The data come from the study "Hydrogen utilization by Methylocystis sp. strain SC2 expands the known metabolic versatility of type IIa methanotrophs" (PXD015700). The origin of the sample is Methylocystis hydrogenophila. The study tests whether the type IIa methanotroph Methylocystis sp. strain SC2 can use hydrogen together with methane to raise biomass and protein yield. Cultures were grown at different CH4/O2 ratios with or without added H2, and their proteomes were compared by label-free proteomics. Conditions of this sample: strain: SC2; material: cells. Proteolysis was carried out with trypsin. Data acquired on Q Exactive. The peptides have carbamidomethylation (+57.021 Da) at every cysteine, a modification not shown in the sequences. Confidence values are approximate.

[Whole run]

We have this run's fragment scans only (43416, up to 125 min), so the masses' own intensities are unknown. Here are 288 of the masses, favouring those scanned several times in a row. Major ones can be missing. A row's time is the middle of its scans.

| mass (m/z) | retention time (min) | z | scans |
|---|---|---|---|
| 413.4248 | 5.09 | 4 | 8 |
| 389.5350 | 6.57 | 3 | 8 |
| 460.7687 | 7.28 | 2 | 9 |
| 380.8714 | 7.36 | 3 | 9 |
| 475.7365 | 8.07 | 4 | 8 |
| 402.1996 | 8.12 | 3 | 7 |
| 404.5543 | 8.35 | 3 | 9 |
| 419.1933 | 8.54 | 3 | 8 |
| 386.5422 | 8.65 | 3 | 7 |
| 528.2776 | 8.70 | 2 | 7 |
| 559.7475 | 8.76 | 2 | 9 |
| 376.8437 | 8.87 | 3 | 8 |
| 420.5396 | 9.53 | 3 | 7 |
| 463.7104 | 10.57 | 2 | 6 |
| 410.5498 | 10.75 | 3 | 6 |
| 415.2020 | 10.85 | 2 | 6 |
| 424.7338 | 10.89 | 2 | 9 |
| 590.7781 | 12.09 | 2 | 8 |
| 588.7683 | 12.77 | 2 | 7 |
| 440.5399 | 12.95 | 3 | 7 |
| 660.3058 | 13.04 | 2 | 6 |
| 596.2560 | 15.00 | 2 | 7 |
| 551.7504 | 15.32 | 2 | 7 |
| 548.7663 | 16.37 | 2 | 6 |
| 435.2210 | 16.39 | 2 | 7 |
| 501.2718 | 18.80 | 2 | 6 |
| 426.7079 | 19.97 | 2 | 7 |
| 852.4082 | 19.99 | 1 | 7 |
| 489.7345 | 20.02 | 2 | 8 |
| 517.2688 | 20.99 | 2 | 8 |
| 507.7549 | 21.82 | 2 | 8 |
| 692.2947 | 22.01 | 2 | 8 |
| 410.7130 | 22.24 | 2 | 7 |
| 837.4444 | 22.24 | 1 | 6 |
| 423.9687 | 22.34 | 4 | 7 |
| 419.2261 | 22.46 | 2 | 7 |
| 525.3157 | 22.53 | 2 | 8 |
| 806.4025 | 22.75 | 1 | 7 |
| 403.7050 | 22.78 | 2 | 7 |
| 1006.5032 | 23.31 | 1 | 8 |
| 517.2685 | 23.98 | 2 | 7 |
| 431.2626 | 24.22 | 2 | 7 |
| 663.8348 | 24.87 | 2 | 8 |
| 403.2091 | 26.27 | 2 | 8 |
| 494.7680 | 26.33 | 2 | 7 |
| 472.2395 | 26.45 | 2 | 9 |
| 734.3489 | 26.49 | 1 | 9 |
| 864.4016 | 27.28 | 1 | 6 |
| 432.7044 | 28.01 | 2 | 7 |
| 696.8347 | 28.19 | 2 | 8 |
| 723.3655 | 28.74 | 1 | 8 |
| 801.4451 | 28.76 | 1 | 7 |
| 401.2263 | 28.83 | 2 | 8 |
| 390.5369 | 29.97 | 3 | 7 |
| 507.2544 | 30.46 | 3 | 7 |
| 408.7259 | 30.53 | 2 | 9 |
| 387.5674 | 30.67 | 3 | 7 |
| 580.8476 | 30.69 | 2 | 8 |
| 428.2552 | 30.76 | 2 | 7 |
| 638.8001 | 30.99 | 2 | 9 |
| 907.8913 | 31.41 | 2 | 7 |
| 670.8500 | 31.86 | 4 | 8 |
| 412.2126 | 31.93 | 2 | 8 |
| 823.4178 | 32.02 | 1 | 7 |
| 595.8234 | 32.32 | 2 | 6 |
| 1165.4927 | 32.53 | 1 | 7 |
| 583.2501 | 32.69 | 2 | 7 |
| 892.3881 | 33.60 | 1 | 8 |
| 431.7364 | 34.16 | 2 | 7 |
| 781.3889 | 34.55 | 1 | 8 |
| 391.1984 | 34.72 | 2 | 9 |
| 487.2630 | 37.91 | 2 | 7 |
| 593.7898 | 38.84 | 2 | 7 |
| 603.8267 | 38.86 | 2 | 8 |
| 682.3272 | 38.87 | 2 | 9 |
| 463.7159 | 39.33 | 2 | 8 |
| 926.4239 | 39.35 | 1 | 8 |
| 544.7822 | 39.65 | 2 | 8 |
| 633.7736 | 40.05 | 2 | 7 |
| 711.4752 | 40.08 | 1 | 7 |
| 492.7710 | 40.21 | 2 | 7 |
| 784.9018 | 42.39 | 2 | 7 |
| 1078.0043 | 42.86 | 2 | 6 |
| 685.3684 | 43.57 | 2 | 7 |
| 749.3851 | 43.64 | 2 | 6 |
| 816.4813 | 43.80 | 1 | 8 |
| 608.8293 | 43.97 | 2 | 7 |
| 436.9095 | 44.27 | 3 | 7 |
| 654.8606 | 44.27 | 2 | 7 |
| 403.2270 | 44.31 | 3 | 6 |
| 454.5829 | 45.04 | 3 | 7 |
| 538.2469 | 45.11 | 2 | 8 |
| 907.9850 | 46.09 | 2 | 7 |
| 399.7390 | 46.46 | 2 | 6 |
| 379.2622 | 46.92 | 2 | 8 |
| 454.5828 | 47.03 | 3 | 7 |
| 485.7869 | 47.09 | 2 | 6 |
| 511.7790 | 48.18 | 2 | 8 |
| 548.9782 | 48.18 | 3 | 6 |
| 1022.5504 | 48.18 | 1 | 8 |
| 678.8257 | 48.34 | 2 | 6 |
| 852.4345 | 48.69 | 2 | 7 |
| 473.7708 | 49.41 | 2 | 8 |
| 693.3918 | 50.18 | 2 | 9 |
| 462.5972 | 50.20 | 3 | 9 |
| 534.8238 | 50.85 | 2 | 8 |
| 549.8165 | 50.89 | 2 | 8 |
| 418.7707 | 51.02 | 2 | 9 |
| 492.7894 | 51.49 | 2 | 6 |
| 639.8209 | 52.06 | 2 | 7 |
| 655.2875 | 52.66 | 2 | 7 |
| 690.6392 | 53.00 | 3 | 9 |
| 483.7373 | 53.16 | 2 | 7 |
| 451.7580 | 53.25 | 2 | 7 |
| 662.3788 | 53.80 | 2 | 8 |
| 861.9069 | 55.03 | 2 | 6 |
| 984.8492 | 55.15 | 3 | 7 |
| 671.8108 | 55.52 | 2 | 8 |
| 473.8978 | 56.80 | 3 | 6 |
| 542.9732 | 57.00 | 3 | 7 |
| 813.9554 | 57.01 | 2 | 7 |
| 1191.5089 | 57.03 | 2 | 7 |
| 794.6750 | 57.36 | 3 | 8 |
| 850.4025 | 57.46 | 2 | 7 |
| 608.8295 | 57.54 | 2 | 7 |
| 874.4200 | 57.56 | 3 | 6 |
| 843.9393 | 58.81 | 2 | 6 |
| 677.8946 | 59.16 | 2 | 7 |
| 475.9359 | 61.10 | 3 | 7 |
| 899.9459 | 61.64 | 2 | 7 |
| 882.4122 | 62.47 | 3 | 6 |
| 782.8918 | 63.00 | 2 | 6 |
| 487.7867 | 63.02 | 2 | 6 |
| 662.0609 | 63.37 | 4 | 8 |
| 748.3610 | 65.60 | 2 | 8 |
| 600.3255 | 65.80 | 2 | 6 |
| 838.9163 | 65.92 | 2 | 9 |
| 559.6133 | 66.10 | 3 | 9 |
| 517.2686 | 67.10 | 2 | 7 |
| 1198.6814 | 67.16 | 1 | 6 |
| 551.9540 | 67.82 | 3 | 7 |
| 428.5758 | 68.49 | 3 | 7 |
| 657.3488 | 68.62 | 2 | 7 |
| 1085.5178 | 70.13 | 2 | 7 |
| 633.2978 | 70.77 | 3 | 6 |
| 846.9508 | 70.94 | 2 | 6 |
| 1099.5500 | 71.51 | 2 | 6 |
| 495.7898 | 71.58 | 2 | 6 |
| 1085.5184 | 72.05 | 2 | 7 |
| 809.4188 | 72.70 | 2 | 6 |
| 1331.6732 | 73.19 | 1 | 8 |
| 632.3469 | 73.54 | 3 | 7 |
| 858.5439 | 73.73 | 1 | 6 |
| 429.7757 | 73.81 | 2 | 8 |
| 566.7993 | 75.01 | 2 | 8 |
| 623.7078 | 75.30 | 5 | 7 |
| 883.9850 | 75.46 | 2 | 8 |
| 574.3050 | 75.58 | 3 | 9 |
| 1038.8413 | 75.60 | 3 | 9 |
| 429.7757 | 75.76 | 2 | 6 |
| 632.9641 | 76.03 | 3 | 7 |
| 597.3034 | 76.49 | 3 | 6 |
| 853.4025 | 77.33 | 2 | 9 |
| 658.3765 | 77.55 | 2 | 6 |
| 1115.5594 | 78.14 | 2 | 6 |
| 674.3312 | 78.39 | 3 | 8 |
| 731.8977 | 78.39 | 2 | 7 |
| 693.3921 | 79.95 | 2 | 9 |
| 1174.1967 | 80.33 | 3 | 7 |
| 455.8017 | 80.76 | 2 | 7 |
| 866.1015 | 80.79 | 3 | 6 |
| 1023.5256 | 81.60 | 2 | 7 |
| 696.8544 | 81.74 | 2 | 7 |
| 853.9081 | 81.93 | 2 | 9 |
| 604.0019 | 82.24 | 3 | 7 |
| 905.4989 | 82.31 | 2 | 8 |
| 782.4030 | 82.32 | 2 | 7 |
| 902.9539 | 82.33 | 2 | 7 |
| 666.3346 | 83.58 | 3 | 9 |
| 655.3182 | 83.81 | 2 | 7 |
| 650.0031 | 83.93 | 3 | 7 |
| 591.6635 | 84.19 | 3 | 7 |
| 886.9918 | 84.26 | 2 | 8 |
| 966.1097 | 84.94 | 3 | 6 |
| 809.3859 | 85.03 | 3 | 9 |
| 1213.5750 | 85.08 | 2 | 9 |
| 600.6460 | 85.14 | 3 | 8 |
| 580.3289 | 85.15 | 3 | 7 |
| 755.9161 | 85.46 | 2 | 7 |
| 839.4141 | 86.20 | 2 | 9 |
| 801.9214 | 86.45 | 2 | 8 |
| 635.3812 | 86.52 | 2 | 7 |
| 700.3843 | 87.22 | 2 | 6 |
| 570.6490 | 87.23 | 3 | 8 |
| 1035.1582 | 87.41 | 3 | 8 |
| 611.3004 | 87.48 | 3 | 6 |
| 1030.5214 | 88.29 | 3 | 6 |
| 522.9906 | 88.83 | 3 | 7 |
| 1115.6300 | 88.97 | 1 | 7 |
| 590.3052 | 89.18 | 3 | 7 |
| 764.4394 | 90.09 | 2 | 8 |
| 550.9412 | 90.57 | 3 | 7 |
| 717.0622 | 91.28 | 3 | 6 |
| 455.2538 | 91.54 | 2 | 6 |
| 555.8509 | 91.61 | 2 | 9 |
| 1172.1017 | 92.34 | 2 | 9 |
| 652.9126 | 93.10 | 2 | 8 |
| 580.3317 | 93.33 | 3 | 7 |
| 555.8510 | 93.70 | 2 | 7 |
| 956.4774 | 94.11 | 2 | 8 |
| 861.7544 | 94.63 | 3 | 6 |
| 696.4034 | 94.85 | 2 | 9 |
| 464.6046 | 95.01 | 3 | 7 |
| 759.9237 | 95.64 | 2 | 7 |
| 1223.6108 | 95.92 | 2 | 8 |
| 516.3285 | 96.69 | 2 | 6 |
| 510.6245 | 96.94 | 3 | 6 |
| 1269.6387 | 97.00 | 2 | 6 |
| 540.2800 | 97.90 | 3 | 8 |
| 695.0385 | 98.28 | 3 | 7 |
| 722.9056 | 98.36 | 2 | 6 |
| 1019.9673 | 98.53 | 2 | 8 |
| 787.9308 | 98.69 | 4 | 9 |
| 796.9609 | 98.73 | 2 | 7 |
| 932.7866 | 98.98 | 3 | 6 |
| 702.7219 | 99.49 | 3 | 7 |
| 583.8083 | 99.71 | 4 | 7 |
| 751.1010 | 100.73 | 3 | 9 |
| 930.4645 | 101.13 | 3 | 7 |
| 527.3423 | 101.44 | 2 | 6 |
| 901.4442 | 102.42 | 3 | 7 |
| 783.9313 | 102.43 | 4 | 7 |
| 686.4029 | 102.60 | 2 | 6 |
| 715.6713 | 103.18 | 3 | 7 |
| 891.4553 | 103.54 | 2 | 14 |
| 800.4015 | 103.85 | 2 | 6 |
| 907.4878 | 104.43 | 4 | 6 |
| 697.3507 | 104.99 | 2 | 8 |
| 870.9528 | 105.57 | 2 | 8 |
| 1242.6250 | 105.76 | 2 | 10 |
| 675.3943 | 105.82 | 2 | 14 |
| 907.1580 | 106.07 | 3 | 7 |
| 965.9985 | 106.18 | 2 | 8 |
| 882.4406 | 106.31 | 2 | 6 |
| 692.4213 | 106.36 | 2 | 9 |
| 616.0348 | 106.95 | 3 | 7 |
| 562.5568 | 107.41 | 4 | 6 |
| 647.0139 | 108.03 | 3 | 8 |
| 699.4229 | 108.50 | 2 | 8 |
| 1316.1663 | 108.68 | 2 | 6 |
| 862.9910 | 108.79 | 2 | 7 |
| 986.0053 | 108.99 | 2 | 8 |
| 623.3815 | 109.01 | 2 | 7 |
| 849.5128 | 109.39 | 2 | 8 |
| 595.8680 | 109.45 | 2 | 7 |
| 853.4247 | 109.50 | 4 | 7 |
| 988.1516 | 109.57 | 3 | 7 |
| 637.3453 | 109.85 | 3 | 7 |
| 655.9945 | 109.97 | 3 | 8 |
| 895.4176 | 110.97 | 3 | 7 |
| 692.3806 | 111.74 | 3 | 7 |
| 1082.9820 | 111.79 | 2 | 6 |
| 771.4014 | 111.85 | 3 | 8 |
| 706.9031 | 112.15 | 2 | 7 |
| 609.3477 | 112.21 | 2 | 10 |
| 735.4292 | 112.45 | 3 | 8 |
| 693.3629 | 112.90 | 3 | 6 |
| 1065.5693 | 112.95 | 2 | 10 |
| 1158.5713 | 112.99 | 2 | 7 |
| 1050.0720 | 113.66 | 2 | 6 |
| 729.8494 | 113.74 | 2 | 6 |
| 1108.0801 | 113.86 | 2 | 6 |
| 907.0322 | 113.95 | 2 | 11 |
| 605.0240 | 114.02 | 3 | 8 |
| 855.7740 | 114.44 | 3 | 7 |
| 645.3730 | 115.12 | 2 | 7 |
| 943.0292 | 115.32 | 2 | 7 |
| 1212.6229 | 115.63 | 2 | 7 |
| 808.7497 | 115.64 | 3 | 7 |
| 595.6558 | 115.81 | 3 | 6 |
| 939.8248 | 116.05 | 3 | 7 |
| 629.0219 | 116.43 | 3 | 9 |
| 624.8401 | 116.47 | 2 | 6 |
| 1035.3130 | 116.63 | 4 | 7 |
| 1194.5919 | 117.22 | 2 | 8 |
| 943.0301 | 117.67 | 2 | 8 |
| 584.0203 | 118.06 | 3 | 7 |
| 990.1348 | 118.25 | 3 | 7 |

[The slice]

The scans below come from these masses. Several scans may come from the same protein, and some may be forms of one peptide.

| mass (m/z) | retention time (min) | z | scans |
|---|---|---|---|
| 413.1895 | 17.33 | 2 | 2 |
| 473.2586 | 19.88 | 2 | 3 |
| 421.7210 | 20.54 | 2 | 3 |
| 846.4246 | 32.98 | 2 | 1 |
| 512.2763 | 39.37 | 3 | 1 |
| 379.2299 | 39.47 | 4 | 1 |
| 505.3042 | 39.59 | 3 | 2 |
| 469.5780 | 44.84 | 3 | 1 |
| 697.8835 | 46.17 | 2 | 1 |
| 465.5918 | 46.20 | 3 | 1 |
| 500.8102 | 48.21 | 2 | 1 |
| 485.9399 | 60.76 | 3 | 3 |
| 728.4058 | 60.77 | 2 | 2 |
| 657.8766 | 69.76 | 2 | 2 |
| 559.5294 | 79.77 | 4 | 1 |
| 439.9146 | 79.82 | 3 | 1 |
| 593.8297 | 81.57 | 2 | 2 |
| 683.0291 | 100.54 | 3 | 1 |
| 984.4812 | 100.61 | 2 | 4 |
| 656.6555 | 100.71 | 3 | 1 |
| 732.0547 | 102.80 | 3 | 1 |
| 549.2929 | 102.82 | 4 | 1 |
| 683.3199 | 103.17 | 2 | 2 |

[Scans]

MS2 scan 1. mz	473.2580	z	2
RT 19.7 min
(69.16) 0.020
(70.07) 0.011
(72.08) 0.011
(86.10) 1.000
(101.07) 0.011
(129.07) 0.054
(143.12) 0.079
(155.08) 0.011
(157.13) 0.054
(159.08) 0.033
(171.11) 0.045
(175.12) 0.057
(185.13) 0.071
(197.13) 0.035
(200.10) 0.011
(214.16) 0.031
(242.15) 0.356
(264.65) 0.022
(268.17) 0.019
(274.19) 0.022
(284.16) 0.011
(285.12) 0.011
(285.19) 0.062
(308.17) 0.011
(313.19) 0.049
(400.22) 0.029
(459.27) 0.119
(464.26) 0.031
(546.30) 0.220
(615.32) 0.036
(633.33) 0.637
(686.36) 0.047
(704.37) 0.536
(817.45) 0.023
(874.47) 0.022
Candidates:
#1 AGLASSGQVR: very strong
Assignments: imm. V (72.08) | imm. L/I (86.10) | a2 (101.07) | b2 (129.07) | internal GL-CO (143.12) | internal LA-CO (157.13) | internal AS (159.08) | internal GL (171.11) | y1 (175.12) | internal LA (185.13) | a3 (214.16) | b3 (242.15) | y5-H2O++ (264.65) | y2 (274.19) | a4 (285.19) | y6-H2O++ (308.17) | b4 (313.19) | y4 (459.27) | precursor-H2O++ (464.26) | y5 (546.30) | y6-H2O (615.32) | y6 (633.33) | y7-H2O (686.36) | y7 (704.37) | y8 (817.45) | y9 (874.47)

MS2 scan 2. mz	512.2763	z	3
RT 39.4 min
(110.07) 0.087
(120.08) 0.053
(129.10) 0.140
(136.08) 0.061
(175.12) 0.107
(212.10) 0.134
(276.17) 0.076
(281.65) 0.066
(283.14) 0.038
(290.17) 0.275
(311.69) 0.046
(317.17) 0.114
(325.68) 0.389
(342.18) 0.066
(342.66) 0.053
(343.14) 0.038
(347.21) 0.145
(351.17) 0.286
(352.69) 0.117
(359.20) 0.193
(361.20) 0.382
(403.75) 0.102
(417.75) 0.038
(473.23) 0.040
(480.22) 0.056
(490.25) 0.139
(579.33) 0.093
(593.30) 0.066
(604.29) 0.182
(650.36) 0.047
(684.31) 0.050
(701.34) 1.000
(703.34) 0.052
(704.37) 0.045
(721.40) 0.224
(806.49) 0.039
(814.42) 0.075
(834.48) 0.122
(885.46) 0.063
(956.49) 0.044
Candidates:
#1 KIEAHAAIPNMPSR: very strong
Assignments: imm. H (110.07) | y1 (175.12) | internal PN (212.10) | b5-NH3++ (281.65) | b5++ (290.17) | b6-NH3++ (317.17) | b6++ (325.68) | y3-NH3 (342.18) | y6-NH3++ (342.66) | y6++ (351.17) | b7-NH3++ (352.69) | y3 (359.20) | b7++ (361.20) | b8++ (417.75) | y4 (490.25) | b5 (579.33) | y5 (604.29) | b6 (650.36) | y6-NH3 (684.31) | y6 (701.34) | b7-NH3 (704.37) | b7 (721.40) | a8 (806.49) | y7 (814.42) | b8 (834.48) | y8 (885.46) | y9 (956.49)

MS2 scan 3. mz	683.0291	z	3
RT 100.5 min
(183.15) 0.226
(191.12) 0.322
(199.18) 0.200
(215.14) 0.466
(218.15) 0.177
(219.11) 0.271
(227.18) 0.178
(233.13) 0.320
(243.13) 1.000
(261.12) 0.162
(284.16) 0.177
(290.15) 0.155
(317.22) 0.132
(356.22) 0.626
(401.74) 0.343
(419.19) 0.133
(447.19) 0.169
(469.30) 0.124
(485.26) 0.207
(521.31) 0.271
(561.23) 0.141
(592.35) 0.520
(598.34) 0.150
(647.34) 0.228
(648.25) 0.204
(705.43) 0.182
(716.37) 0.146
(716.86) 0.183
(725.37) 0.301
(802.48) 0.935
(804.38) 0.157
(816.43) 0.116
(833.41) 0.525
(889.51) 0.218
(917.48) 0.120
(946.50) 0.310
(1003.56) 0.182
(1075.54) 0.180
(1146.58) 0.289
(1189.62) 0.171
Candidates:
#1 IELLEPYGENSPIAGFVAK: very strong
Assignments: internal LL-CO (199.18) | a2 (215.14) | y2 (218.15) | internal LL (227.18) | internal PY-CO (233.13) | b2 (243.13) | internal PY (261.12) | y3 (317.22) | b3 (356.22) | y8++ (401.74) | internal EPYG (447.19) | b4 (469.30) | internal ELLE (485.26) | y5 (521.31) | internal PYGEN (561.23) | y6 (592.35) | b5 (598.34) | y7 (705.43) | y14-H2O++ (716.37) | y14-NH3++ (716.86) | y14++ (725.37) | y8 (802.48) | y9 (889.51) | y10 (1003.56) | y12 (1189.62)

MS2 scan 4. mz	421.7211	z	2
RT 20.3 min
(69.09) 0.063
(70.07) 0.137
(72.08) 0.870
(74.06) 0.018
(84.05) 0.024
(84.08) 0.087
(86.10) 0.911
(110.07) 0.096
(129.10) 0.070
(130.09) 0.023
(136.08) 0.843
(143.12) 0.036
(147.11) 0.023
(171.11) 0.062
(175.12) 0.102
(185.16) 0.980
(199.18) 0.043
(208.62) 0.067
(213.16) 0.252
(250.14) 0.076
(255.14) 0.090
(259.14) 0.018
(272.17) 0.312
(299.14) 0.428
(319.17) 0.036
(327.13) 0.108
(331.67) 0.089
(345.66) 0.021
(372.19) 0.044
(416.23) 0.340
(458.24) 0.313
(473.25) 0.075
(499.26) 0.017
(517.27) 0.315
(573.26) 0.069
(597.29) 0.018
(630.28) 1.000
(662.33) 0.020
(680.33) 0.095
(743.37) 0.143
Candidates:
#1 VLGDGEPR: very strong
Assignments: imm. P (70.07) | imm. V (72.08) | imm. E-H2O (84.05) | imm. L/I (86.10) | internal LG-CO (143.12) | internal LG (171.11) | y1 (175.12) | a2 (185.16) | b2 (213.16) | y2-NH3 (255.14) | y2 (272.17) | y7++ (372.19) | y4 (458.24) | y5 (573.26) | y6 (630.28) | y7 (743.37)
Probable second peptide in the scan: YYTPSGR, charge 2, m/z 422.20; its peaks: y3 (319.17) | b2 (327.13) | y4 (416.23) | y5 (517.27) | y6 (680.33)

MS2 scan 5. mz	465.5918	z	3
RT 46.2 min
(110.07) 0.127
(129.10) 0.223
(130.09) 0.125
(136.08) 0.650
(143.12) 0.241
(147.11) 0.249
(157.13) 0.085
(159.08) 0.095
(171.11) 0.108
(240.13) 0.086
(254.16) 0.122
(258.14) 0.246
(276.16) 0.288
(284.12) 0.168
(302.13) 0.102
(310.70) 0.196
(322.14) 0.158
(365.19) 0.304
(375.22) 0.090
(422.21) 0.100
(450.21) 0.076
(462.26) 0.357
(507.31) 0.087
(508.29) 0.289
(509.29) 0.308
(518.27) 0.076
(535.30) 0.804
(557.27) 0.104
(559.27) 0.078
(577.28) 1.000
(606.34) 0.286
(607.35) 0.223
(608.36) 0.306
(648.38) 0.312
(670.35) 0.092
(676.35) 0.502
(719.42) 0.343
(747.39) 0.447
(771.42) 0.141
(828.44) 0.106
Candidates:
#1 LNHVAIAVDSVEK: very strong
Assignments: imm. H (110.07) | y1-H2O (129.10) | y1-NH3 (130.09) | internal VA-CO (143.12) | y1 (147.11) | internal VA (171.11) | y2-H2O (258.14) | y2 (276.16) | internal VDS-H2O (284.12) | internal VDS (302.13) | b3 (365.19) | y3 (375.22) | internal NHVA (422.21) | y4 (462.26) | a5 (507.31) | b5-NH3 (518.27) | b5 (535.30) | y5-H2O (559.27) | y5 (577.28) | b6 (648.38) | y6 (676.35) | b7 (719.42) | y7 (747.39)

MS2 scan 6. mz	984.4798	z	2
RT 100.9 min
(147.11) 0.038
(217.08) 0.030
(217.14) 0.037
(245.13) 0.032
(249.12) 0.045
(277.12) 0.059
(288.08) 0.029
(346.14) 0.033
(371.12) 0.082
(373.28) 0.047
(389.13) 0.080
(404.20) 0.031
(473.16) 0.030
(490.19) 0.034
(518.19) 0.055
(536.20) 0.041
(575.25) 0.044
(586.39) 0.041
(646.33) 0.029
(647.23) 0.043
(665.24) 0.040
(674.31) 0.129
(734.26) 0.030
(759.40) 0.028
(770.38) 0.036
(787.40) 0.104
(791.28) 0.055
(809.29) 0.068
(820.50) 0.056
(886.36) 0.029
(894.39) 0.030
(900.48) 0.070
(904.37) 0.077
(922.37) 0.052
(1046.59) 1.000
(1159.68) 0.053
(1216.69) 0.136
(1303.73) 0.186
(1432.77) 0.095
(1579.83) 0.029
Candidates:
#1 GDDTFESGIPESFNVLIK: very strong
Assignments: y1 (147.11) | internal DT (217.08) | internal TF (249.12) | internal FE (277.12) | b3 (288.08) | b4-H2O (371.12) | y3 (373.28) | b4 (389.13) | b5-H2O (518.19) | b5 (536.20) | internal PESFN (575.25) | y5 (586.39) | b6-H2O (647.23) | b6 (665.24) | internal PESFNV (674.31) | b7-H2O (734.26) | b8-H2O (791.28) | b8 (809.29) | y7 (820.50) | a9 (894.39) | b9-H2O (904.37) | b9 (922.37) | y9 (1046.59) | y10 (1159.68) | y11 (1216.69) | y12 (1303.73) | y13 (1432.77) | y14 (1579.83)

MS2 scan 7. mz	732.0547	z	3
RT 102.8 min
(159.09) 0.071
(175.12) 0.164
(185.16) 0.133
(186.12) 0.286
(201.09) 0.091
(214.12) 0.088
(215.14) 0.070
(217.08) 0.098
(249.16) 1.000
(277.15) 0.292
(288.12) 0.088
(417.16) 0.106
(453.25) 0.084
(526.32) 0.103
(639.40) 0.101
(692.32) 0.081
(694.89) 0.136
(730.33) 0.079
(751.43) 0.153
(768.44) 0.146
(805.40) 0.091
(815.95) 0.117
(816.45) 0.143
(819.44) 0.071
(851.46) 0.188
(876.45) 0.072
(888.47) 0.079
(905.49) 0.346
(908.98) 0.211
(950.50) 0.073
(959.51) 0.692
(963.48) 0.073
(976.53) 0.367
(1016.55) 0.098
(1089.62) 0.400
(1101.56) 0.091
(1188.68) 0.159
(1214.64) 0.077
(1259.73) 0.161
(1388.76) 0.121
Candidates:
#1 YLTDAELEAVLAHELTHIR: very strong
Assignments: y1 (175.12) | internal AE (201.09) | internal LT (215.14) | internal TD (217.08) | a2 (249.16) | b2 (277.15) | internal TDA (288.12) | internal TDAE (417.16) | y7++ (453.25) | y4 (526.32) | y5 (639.40) | y12++ (694.89) | y13++ (751.43) | y6 (768.44) | y14++ (815.95) | y14++ isotope (816.45) | y15++ (851.46) | b16-H2O++ (876.45) | y7-NH3 (888.47) | y7 (905.49) | y16++ (908.98) | y17-H2O++ (950.50) | y17++ (959.51) | y8 (976.53) | y9 (1089.62) | y10 (1188.68) | y11 (1259.73) | y12 (1388.76)

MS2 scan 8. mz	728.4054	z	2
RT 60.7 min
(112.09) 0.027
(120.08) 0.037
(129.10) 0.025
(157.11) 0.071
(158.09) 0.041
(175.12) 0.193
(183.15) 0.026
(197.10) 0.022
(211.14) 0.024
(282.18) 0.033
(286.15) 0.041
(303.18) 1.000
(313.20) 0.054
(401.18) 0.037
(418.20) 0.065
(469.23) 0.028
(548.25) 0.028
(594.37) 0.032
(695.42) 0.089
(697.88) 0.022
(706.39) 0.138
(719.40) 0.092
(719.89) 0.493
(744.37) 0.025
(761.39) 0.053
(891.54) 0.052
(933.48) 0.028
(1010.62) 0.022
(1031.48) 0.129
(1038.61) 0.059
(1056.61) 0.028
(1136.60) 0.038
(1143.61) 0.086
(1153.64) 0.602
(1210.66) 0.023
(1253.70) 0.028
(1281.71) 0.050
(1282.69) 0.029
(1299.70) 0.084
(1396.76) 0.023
Candidates:
#1 RGVPIATPVFDGAR: very strong
Assignments: imm. R-NH3 (112.09) | imm. F (120.08) | y1-H2O (157.11) | y1-NH3 (158.09) | y1 (175.12) | internal PI-CO (183.15) | b2-NH3 (197.10) | internal PI (211.14) | internal PIA (282.18) | y3-NH3 (286.15) | y3 (303.18) | b3 (313.20) | y4-NH3 (401.18) | y4 (418.20) | y5-NH3 (548.25) | b7 (695.42) | precursor-H2O++ (719.40) | precursor-NH3++ (719.89) | y7-NH3 (744.37) | y7 (761.39) | b9 (891.54) | y9 (933.48) | a10 (1010.62) | b10 (1038.61) | b11-NH3 (1136.60) | y11 (1143.61) | b11 (1153.64) | b12 (1210.66) | y13 (1299.70)

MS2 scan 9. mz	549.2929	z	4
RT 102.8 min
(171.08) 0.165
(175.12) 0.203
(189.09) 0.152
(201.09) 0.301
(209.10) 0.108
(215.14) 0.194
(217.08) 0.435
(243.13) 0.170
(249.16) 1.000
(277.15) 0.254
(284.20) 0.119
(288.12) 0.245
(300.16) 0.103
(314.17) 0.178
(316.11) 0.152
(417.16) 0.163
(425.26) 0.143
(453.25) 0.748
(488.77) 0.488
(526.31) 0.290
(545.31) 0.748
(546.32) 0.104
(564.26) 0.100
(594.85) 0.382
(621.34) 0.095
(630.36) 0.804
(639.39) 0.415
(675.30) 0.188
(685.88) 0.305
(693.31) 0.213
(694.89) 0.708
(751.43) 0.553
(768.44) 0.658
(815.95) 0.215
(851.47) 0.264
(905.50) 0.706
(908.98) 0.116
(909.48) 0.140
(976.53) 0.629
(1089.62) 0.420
The same neutral mass as scan 7, at another charge and at about the same time. Recurring here: that scan's y7++, y8, y9, y12++, y13++, y14++, y15++ and y16++.
Candidates:
#1 YLTDAELEAVLAHELTHIR: very strong
Assignments: y1 (175.12) | internal TD-CO (189.09) | internal AE (201.09) | internal AH (209.10) | internal LT (215.14) | internal TD (217.08) | internal EL (243.13) | a2 (249.16) | b2 (277.15) | internal AVL (284.20) | internal TDA (288.12) | internal EAV (300.16) | internal AEL (314.17) | internal DAE (316.11) | internal TDAE (417.16) | y3 (425.26) | y7++ (453.25) | y8++ (488.77) | y4 (526.31) | y9++ (545.31) | b5 (564.26) | y10++ (594.85) | y11++ (630.36) | y5 (639.39) | b6-H2O (675.30) | y12-H2O++ (685.88) | b6 (693.31) | y12++ (694.89) | y13++ (751.43) | y6 (768.44) | y14++ (815.95) | y15++ (851.47) | y7 (905.50) | y16++ (908.98) | y16++ isotope (909.48) | y8 (976.53) | y9 (1089.62)

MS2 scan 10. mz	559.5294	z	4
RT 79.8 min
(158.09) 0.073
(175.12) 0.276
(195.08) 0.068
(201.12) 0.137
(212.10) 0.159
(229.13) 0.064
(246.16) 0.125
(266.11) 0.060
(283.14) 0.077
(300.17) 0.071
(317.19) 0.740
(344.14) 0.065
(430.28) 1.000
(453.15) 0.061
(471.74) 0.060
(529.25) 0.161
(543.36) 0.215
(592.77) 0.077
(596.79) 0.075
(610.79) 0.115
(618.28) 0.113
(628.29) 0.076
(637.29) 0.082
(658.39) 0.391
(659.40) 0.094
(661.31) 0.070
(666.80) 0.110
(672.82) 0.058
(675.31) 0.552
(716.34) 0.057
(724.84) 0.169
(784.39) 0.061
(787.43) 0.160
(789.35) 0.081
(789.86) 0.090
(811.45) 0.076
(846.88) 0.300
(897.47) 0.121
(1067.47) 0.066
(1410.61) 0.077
Candidates:
#1 NPAGGIHHICYEVEDIIAAR: very strong
Assignments: y1-NH3 (158.09) | y1 (175.12) | b2-NH3 (195.08) | b2 (212.10) | y2-NH3 (229.13) | y2 (246.16) | b3-NH3 (266.11) | b3 (283.14) | y3-NH3 (300.17) | y3 (317.19) | internal VED (344.14) | y4 (430.28) | internal CYE (453.15) | b10++ (529.25) | y5 (543.36) | b11++ (610.79) | y6 (658.39) | y11-NH3++ (661.31) | b12-NH3++ (666.80) | b12++ (675.31) | b13++ (724.84) | b8 (784.39) | y7 (787.43) | b14++ (789.35) | b14++ isotope (789.86) | b15++ (846.88) | b9 (897.47)

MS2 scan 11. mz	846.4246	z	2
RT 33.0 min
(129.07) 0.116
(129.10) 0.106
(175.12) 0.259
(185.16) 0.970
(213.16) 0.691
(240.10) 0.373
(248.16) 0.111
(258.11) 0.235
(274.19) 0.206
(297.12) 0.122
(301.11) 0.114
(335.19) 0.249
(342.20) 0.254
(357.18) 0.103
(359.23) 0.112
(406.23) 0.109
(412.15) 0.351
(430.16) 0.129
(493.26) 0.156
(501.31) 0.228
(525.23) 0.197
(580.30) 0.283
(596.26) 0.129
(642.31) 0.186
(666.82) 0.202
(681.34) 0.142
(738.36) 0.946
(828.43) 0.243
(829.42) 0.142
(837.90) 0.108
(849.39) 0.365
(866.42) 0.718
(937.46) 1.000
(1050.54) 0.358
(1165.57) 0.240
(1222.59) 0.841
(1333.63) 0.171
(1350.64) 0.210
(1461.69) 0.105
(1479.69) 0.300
Candidates:
#1 LVEQGDLAQGTSSASTK: very strong
Assignments: y1-H2O (129.10) | a2 (185.16) | b2 (213.16) | internal EQ-H2O (240.10) | y2 (248.16) | internal EQ (258.11) | internal QGD (301.11) | y3 (335.19) | b3 (342.20) | internal VEQ (357.18) | y4 (406.23) | internal EQGD (430.16) | y5 (493.26) | y6 (580.30) | b6 (642.31) | y14-H2O++ (666.82) | y7 (681.34) | y8 (738.36) | precursor-NH3++ (837.90) | y9-NH3 (849.39) | y9 (866.42) | y10 (937.46) | y11 (1050.54) | y12 (1165.57) | y13 (1222.59) | y14-NH3 (1333.63) | y14 (1350.64) | y15-H2O (1461.69) | y15 (1479.69)

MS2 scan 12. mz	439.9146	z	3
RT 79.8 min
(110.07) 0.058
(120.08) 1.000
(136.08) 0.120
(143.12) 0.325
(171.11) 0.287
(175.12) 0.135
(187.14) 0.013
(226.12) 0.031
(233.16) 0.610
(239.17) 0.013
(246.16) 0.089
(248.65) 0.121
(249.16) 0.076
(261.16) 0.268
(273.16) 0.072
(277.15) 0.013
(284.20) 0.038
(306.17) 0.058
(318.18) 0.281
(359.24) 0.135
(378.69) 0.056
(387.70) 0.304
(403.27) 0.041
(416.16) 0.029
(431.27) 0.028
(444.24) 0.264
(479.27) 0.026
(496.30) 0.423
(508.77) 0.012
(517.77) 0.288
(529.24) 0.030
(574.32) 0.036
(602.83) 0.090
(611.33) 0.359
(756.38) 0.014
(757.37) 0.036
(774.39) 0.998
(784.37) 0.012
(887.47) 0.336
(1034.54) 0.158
Candidates:
#1 LGLFIYDHLAR: strong
#2 LGLFLYDHLAR: very weak
I/L variants: identical fragment masses.
Assignments for the leading candidate: imm. H (110.07) | imm. F (120.08) | imm. Y (136.08) | a2 (143.12) | b2 (171.11) | y1 (175.12) | internal LF-CO (233.16) | y2 (246.16) | y4++ (248.65) | internal IY-CO (249.16) | internal LF (261.16) | internal IY (277.15) | b3 (284.20) | y5++ (306.17) | internal GLF (318.18) | y3 (359.24) | y6-H2O++ (378.69) | y6++ (387.70) | a4 (403.27) | internal YDH (416.16) | b4 (431.27) | y7++ (444.24) | y4-NH3 (479.27) | y4 (496.30) | y8-H2O++ (508.77) | y8++ (517.77) | internal IYDH (529.24) | y9++ (574.32) | y10++ (602.83) | y5 (611.33) | y6-H2O (756.38) | y6-NH3 (757.37) | y6 (774.39) | y7 (887.47) | y8 (1034.54)

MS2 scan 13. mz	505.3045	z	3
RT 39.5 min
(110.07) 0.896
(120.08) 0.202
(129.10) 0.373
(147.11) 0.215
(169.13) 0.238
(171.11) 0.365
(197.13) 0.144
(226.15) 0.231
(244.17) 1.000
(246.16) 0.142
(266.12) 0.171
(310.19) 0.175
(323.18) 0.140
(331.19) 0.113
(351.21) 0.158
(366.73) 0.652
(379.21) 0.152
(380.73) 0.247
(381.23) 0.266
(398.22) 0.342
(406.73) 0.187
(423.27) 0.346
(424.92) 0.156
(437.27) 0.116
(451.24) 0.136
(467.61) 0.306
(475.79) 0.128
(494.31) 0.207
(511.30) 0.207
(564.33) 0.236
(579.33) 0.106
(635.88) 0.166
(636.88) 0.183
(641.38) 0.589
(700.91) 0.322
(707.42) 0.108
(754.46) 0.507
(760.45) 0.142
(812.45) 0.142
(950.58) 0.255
Candidates:
#1 IGAHGKPVLFLHPK: very strong
Assignments: imm. H (110.07) | imm. F (120.08) | y1-H2O (129.10) | y1 (147.11) | internal PV-CO (169.13) | b2 (171.11) | internal PV (197.13) | y2-H2O (226.15) | y2 (244.17) | internal GAH (266.12) | internal HGK (323.18) | b7++ (331.19) | a4 (351.21) | b4 (379.21) | b8++ (380.73) | y3 (381.23) | internal FLH (398.22) | y11+++ (424.92) | b9++ (437.27) | y13+++ (467.61) | y8++ (475.79) | y4 (494.31) | internal LFLH (511.30) | b6 (564.33) | b12++ (635.88) | y11++ (636.88) | y5 (641.38) | y13++ (700.91) | internal PVLFLH (707.42) | y6 (754.46) | b8 (760.45) | y8 (950.58)

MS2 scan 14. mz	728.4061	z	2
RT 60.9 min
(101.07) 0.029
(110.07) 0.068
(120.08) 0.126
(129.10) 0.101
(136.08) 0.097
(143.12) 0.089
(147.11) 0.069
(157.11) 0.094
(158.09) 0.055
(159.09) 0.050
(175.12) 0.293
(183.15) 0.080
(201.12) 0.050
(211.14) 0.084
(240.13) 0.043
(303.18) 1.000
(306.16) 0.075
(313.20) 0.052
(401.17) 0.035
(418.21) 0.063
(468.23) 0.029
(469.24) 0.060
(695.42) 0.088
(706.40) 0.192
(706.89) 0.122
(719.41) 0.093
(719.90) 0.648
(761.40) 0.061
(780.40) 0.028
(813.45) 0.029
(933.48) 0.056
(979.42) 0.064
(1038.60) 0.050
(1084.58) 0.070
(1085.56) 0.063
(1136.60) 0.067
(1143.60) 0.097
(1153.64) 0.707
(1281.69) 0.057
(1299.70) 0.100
The same precursor as scan 8 and at about the same time. Shared peaks include scan 8's b11, y1, y3, y4, y7, y9, y11 and y13.
Candidates:
#1 RGVPIATPVFDGAR: very strong
Assignments: imm. F (120.08) | y1-H2O (157.11) | y1-NH3 (158.09) | y1 (175.12) | internal PI-CO (183.15) | internal PI (211.14) | y3 (303.18) | b3 (313.20) | y4-NH3 (401.17) | y4 (418.21) | b7 (695.42) | precursor-H2O++ (719.41) | precursor-NH3++ (719.90) | y7 (761.40) | y9 (933.48) | b10 (1038.60) | b11-NH3 (1136.60) | y11 (1143.60) | b11 (1153.64) | b13 (1281.69) | y13 (1299.70)

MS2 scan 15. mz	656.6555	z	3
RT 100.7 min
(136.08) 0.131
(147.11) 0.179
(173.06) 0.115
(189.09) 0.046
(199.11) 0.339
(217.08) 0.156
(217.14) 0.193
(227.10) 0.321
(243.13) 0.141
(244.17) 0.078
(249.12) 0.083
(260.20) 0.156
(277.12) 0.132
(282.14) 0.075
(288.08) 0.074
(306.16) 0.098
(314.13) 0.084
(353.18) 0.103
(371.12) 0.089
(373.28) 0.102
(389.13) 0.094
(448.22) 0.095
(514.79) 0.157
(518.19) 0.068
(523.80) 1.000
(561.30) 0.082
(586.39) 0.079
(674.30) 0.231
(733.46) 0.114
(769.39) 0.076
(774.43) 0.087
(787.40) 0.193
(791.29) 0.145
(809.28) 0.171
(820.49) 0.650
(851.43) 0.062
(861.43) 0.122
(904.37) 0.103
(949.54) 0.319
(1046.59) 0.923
The same neutral mass as scan 6, at another charge and at about the same time. The peaks in common include scan 6's b3, b4, y1, y3, y5, y7 and y9.
Candidates:
#1 GDDTFESGIPESFNVLIK: very strong
Assignments: y1 (147.11) | b2 (173.06) | internal DT-CO (189.09) | internal PE-CO (199.11) | internal DT (217.08) | internal PE (227.10) | internal TF (249.12) | y2 (260.20) | internal FE (277.12) | b3 (288.08) | internal PES (314.13) | b4-H2O (371.12) | y3 (373.28) | b4 (389.13) | internal SFNV (448.22) | y9-H2O++ (514.79) | b5-H2O (518.19) | y9++ (523.80) | y5 (586.39) | y6 (733.46) | b8-H2O (791.29) | y7 (820.49) | b9-H2O (904.37) | y8 (949.54) | y9 (1046.59)

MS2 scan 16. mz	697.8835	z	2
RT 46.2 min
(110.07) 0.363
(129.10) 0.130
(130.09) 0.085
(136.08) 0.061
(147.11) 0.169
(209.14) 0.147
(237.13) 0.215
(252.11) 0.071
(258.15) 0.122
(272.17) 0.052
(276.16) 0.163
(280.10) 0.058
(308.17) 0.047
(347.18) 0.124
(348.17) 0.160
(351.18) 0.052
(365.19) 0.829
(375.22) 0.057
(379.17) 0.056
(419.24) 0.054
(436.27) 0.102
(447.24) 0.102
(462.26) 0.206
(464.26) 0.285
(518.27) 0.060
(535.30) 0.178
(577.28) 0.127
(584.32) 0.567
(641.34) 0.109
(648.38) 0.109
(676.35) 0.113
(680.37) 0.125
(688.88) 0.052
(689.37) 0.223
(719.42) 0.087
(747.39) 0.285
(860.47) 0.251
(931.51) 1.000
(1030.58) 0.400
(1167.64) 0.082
The same neutral mass as scan 5, at another charge and at about the same time. Recurring here: that scan's b7, y1, y2, y3, y4, y5, y6 and y7.
Candidates:
#1 LNHVAIAVDSVEK: very strong
Assignments: imm. H (110.07) | y1-H2O (129.10) | y1-NH3 (130.09) | y1 (147.11) | internal HV-CO (209.14) | internal HV (237.13) | internal NH (252.11) | y2-H2O (258.15) | y2 (276.16) | internal HVA (308.17) | b3-H2O (347.18) | b3-NH3 (348.17) | internal NHV (351.18) | b3 (365.19) | y3 (375.22) | a4 (436.27) | b4-NH3 (447.24) | y4 (462.26) | b4 (464.26) | b5-NH3 (518.27) | b5 (535.30) | y5 (577.28) | y11++ (584.32) | y12++ (641.34) | b6 (648.38) | y6 (676.35) | precursor-H2O++ (688.88) | precursor-NH3++ (689.37) | b7 (719.42) | y7 (747.39) | y8 (860.47) | y9 (931.51) | y10 (1030.58) | y11 (1167.64)

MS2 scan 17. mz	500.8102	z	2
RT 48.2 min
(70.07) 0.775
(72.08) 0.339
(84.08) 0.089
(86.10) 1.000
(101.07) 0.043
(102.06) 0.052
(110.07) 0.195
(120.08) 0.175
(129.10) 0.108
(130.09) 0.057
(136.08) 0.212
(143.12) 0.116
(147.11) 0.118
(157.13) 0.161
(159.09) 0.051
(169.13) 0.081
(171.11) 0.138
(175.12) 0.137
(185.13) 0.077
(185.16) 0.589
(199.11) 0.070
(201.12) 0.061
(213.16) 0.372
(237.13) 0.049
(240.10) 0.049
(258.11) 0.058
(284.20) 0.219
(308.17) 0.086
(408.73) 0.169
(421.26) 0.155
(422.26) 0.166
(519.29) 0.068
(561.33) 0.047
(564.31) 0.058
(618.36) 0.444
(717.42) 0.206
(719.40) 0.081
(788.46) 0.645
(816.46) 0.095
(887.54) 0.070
Candidates:
#1 IVAVGTTALR: very strong
Assignments: imm. V (72.08) | imm. L/I (86.10) | internal VA-CO (143.12) | internal AL-CO (157.13) | internal VA (171.11) | y1 (175.12) | internal AL (185.13) | a2 (185.16) | b2 (213.16) | b3 (284.20) | y5 (561.33) | y6 (618.36) | y7 (717.42) | y8 (788.46) | y9 (887.54)

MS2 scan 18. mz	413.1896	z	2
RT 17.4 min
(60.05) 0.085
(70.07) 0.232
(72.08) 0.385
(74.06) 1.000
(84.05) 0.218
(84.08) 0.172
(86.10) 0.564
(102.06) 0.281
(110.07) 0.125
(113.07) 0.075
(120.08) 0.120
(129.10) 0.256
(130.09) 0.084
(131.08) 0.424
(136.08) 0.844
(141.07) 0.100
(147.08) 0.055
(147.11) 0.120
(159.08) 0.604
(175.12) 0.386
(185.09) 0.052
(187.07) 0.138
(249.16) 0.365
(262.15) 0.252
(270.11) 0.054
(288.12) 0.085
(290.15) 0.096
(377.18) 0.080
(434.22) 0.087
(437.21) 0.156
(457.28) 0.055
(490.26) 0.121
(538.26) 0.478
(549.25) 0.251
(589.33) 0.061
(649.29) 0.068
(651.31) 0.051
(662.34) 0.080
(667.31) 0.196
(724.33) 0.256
Candidates:
#1 TGETFDR: very strong
Assignments: a1 (74.06) | imm. E-H2O (84.05) | imm. E (102.06) | imm. F (120.08) | a2 (131.08) | b2-H2O (141.07) | b2 (159.08) | y1 (175.12) | internal GE (187.07) | b3-H2O (270.11) | b3 (288.12) | y2 (290.15) | y3 (437.21) | y4 (538.26) | y5-H2O (649.29) | y5 (667.31) | y6 (724.33)

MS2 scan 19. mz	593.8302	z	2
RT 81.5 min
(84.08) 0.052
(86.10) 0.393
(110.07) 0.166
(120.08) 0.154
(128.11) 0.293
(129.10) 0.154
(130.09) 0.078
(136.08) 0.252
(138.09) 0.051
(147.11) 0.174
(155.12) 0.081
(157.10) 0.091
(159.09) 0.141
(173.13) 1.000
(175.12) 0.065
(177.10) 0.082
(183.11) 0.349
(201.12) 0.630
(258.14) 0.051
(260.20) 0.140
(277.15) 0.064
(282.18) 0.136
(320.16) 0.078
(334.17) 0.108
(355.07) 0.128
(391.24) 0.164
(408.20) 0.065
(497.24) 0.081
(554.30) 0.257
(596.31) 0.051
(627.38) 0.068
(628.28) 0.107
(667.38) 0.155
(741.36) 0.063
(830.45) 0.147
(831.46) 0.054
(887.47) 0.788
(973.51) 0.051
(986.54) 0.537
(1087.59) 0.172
Candidates:
#1 VTVGYIYMLK: very strong
Assignments: imm. K-NH3 (84.08) | imm. L/I (86.10) | y1-H2O (129.10) | y1-NH3 (130.09) | imm. Y (136.08) | y1 (147.11) | internal VG (157.10) | a2 (173.13) | b2-H2O (183.11) | b2 (201.12) | internal TVG (258.14) | y2 (260.20) | internal YI (277.15) | b3-H2O (282.18) | internal VGY (320.16) | internal GYI (334.17) | y3 (391.24) | internal IYM (408.20) | internal GYIY (497.24) | y4 (554.30) | y5 (667.38) | y6 (830.45) | y7 (887.47) | y8 (986.54) | y9 (1087.59)

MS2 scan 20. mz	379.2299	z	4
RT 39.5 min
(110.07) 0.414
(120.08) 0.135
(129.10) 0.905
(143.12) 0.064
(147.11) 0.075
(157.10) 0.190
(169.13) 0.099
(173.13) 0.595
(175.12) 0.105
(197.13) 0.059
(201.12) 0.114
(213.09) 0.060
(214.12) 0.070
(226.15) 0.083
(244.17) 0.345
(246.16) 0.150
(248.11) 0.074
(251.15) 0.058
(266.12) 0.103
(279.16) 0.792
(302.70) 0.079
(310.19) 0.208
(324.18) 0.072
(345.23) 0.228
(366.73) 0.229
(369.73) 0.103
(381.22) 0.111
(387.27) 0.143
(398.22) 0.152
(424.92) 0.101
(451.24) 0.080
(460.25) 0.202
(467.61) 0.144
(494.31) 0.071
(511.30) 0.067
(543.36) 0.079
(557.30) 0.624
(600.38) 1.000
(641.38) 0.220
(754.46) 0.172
The same neutral mass as scan 13, in a different charge state and at about the same time. The peaks in common include that scan's y1, y2, y3, y4, y5, y6, y11+++ and y13+++.
Candidates:
#1 IGAHGKPVLFLHPK: very strong
Assignments: imm. H (110.07) | imm. F (120.08) | y1-H2O (129.10) | a2 (143.12) | y1 (147.11) | y2-H2O (226.15) | y2 (244.17) | internal GAH (266.12) | y3 (381.22) | internal FLH (398.22) | y11+++ (424.92) | y13+++ (467.61) | y4 (494.31) | internal LFLH (511.30) | y5 (641.38) | y6 (754.46)
Probable second peptide in the scan: GVGGVVLR, charge 2, m/z 378.74; its peaks: b2 (157.10) | y1 (175.12) | b3 (214.12) | y3 (387.27) | y5 (543.36) | y6 (600.38)

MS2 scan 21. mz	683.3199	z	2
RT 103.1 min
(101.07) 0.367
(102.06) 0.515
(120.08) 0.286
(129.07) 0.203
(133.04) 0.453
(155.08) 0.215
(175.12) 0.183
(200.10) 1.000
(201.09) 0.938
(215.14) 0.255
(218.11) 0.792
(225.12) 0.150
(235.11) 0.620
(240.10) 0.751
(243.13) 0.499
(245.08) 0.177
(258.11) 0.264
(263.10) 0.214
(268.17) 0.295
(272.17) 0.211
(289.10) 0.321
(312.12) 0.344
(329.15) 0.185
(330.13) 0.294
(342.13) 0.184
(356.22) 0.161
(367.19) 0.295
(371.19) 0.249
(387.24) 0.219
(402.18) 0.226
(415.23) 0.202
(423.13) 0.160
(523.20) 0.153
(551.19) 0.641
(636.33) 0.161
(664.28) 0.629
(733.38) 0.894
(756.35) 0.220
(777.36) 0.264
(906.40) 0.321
Candidates:
#1 DFCGALIELEQA: very strong
Assignments: imm. Q (101.07) | imm. E (102.06) | imm. F (120.08) | imm. C(cam) (133.04) | y2-H2O (200.10) | y2-NH3 (201.09) | y2 (218.11) | a2 (235.11) | b2 (263.10) | internal CGA (289.10) | y3-H2O (329.15) | y3-NH3 (330.13) | internal LIE (356.22) | internal LEQ (371.19) | internal CGAL (402.18) | b3 (423.13) | a5 (523.20) | b5 (551.19) | b6 (664.28) | b7 (777.36) | b8 (906.40)

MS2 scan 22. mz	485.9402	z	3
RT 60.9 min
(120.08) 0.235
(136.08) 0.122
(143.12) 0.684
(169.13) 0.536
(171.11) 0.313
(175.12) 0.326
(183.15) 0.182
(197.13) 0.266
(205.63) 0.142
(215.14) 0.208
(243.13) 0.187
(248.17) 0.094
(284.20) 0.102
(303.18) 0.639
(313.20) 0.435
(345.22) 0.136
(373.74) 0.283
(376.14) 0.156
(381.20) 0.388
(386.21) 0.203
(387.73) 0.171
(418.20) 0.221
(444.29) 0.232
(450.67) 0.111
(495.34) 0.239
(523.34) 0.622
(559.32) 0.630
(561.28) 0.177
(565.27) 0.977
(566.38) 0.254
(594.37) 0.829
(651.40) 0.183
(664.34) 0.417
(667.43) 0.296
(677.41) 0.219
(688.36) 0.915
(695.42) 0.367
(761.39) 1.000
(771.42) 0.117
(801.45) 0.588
Same neutral mass as scan 14, at another charge and at about the same time. The peaks in common include that scan's b3, b7, y1, y3, y4 and y7.
Candidates:
#1 RGVPIATPVFDGAR: very strong
Assignments: imm. F (120.08) | internal VP-CO (169.13) | y1 (175.12) | internal VP (197.13) | b4++ (205.63) | y3 (303.18) | b3 (313.20) | y7++ (381.20) | b8-H2O++ (387.73) | y4 (418.20) | a5 (495.34) | b5 (523.34) | y5 (565.27) | a6 (566.38) | b6 (594.37) | y6 (664.34) | a7 (667.43) | b7-H2O (677.41) | b7 (695.42) | y7 (761.39)
Probable second peptide in the scan: GIIEDVVAR, charge 2, m/z 486.28; its peaks: b2 (171.11) | b3 (284.20) | y3 (345.22) | y4 (444.29) | y5 (559.32) | y6 (688.36) | y7 (801.45)

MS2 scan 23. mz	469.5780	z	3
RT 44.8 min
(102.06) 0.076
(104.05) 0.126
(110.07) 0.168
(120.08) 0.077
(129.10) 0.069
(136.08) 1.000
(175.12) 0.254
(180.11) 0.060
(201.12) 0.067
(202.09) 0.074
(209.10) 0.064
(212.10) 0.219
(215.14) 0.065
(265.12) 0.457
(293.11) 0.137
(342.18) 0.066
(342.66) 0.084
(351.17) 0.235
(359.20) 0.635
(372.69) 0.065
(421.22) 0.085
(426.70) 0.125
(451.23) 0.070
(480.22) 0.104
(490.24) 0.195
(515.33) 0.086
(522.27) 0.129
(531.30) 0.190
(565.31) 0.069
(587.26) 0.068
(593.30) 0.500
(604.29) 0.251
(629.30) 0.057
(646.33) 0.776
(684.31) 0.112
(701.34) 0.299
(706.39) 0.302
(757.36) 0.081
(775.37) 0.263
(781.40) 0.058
Relative to scan 2, this peptide measures about 128.09 Da lighter. Recurring here: that scan's y1, y3, y4, y5, y6 and y6++. Shifted by that mass: scan 2's b5 to 451.23 (b4 here), b6 to 522.27 (b5 here), b7 to 593.30 (b6 here), b8 to 706.39 (b7 here).
Candidates:
#1 IEAHAAIPNMPSR: very strong
Assignments: imm. E (102.06) | imm. M (104.05) | imm. H (110.07) | y1 (175.12) | y3++ (180.11) | internal AH (209.10) | internal PN (212.10) | a2 (215.14) | y3-NH3 (342.18) | y6-NH3++ (342.66) | y6++ (351.17) | y3 (359.20) | b4 (451.23) | y4 (490.24) | b5 (522.27) | a6 (565.31) | y5-NH3 (587.26) | b6 (593.30) | y5 (604.29) | y6-NH3 (684.31) | y6 (701.34) | b7 (706.39)

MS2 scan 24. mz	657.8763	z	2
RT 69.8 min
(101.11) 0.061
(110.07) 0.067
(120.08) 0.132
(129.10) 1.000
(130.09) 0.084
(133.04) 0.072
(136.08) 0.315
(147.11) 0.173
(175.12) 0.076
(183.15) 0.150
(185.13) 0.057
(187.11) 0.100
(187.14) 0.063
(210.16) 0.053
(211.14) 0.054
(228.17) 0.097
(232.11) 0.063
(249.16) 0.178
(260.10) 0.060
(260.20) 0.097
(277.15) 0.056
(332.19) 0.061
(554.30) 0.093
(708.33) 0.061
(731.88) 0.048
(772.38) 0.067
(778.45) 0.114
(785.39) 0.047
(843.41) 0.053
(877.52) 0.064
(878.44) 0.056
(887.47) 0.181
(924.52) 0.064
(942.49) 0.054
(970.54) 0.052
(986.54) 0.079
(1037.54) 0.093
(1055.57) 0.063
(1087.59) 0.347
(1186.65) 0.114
Compared with scan 19, the neutral mass is about 128.09 Da heavier. The peaks in common include scan 19's y1, y2, y4, y7, y8 and y9.
Candidates:
#1 KVTVGYIYMLK: very strong
Assignments: a1 (101.11) | y1-H2O (129.10) | y1-NH3 (130.09) | imm. Y (136.08) | y1 (147.11) | b2-H2O (210.16) | b2-NH3 (211.14) | b2 (228.17) | internal YI-CO (249.16) | y2 (260.20) | internal YI (277.15) | y4 (554.30) | y7 (887.47) | b8 (924.52) | y8 (986.54) | b9-H2O (1037.54) | b9 (1055.57) | y9 (1087.59) | y10 (1186.65)

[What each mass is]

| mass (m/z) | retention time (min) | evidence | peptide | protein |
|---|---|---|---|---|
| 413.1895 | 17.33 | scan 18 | TGETFDR | rpoB |
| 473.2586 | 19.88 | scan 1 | AGLASSGQVR | rpoB |
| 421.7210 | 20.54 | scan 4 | VLGDGEPR | mce |
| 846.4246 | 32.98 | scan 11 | LVEQGDLAQGTSSASTK | Glycerol-3-phosphate dehydrogenase (A0ABX6EPB0) |
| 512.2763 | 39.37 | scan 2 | KIEAHAAIPNMPSR | Peptidase M48 (A0A3G8M6W9) |
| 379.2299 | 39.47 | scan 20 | IGAHGKPVLFLHPK | mce |
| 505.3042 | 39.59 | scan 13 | IGAHGKPVLFLHPK | mce |
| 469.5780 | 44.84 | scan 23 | IEAHAAIPNMPSR | Peptidase M48 (A0A3G8M6W9) |
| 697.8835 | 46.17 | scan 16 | LNHVAIAVDSVEK | mce |
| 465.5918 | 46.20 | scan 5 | LNHVAIAVDSVEK | mce |
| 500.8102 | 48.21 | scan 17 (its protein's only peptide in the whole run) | IVAVGTTALR | queA (rests on one peptide) |
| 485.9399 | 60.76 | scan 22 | RGVPIATPVFDGAR | rpoB |
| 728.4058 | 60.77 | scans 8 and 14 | RGVPIATPVFDGAR | rpoB |
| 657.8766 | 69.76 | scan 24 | KVTVGYIYMLK | rpoB |
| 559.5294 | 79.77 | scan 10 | NPAGGIHHICYEVEDIIAAR | mce |
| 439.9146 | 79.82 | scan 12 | LGLFIYDHLAR | Glycerol-3-phosphate dehydrogenase (A0ABX6EPB0) |
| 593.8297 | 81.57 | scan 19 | VTVGYIYMLK | rpoB |
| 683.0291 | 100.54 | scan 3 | IELLEPYGENSPIAGFVAK | mce |
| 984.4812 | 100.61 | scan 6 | GDDTFESGIPESFNVLIK | rpoB |
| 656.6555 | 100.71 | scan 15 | GDDTFESGIPESFNVLIK | rpoB |
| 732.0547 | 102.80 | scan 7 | YLTDAELEAVLAHELTHIR | Peptidase M48 (A0A3G8M6W9) |
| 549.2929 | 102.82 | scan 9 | YLTDAELEAVLAHELTHIR | Peptidase M48 (A0A3G8M6W9) |
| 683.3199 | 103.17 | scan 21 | DFCGALIELEQA | mce |

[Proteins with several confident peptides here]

- Scans 1, 6, 8, 14, 15, 18, 19, 22 and 24: 6 peptides of DNA-directed RNA polymerase subunit beta (rpoB, A0ABX6EIZ4, Methylocystis rosea). These scans cover residues 1199-1212, 1223-1232, 1238-1255 and 1332-1349 of its 1378 residues.
- Scans 2, 7, 9 and 23: 3 peptides of Peptidase M48 (EHO51_13995, A0A3G8M6W9, Methylocystis rosea). These scans cover residues 154-172 and 276-289 of its 372 residues.
- Scans 3, 4, 5, 10, 13, 16, 20 and 21: 6 peptides of Methylmalonyl-CoA epimerase (mce, A0ABX6EIK7, Methylocystis rosea). These scans cover residues 5-17, 53-91 and 101-134 of its 134 residues.
- Scans 11 and 12: 2 peptides of Glycerol-3-phosphate dehydrogenase (F7D13_14865, A0ABX6EPB0, Methylocystis rosea). These scans cover residues 30-46 and 102-112 of its 488 residues.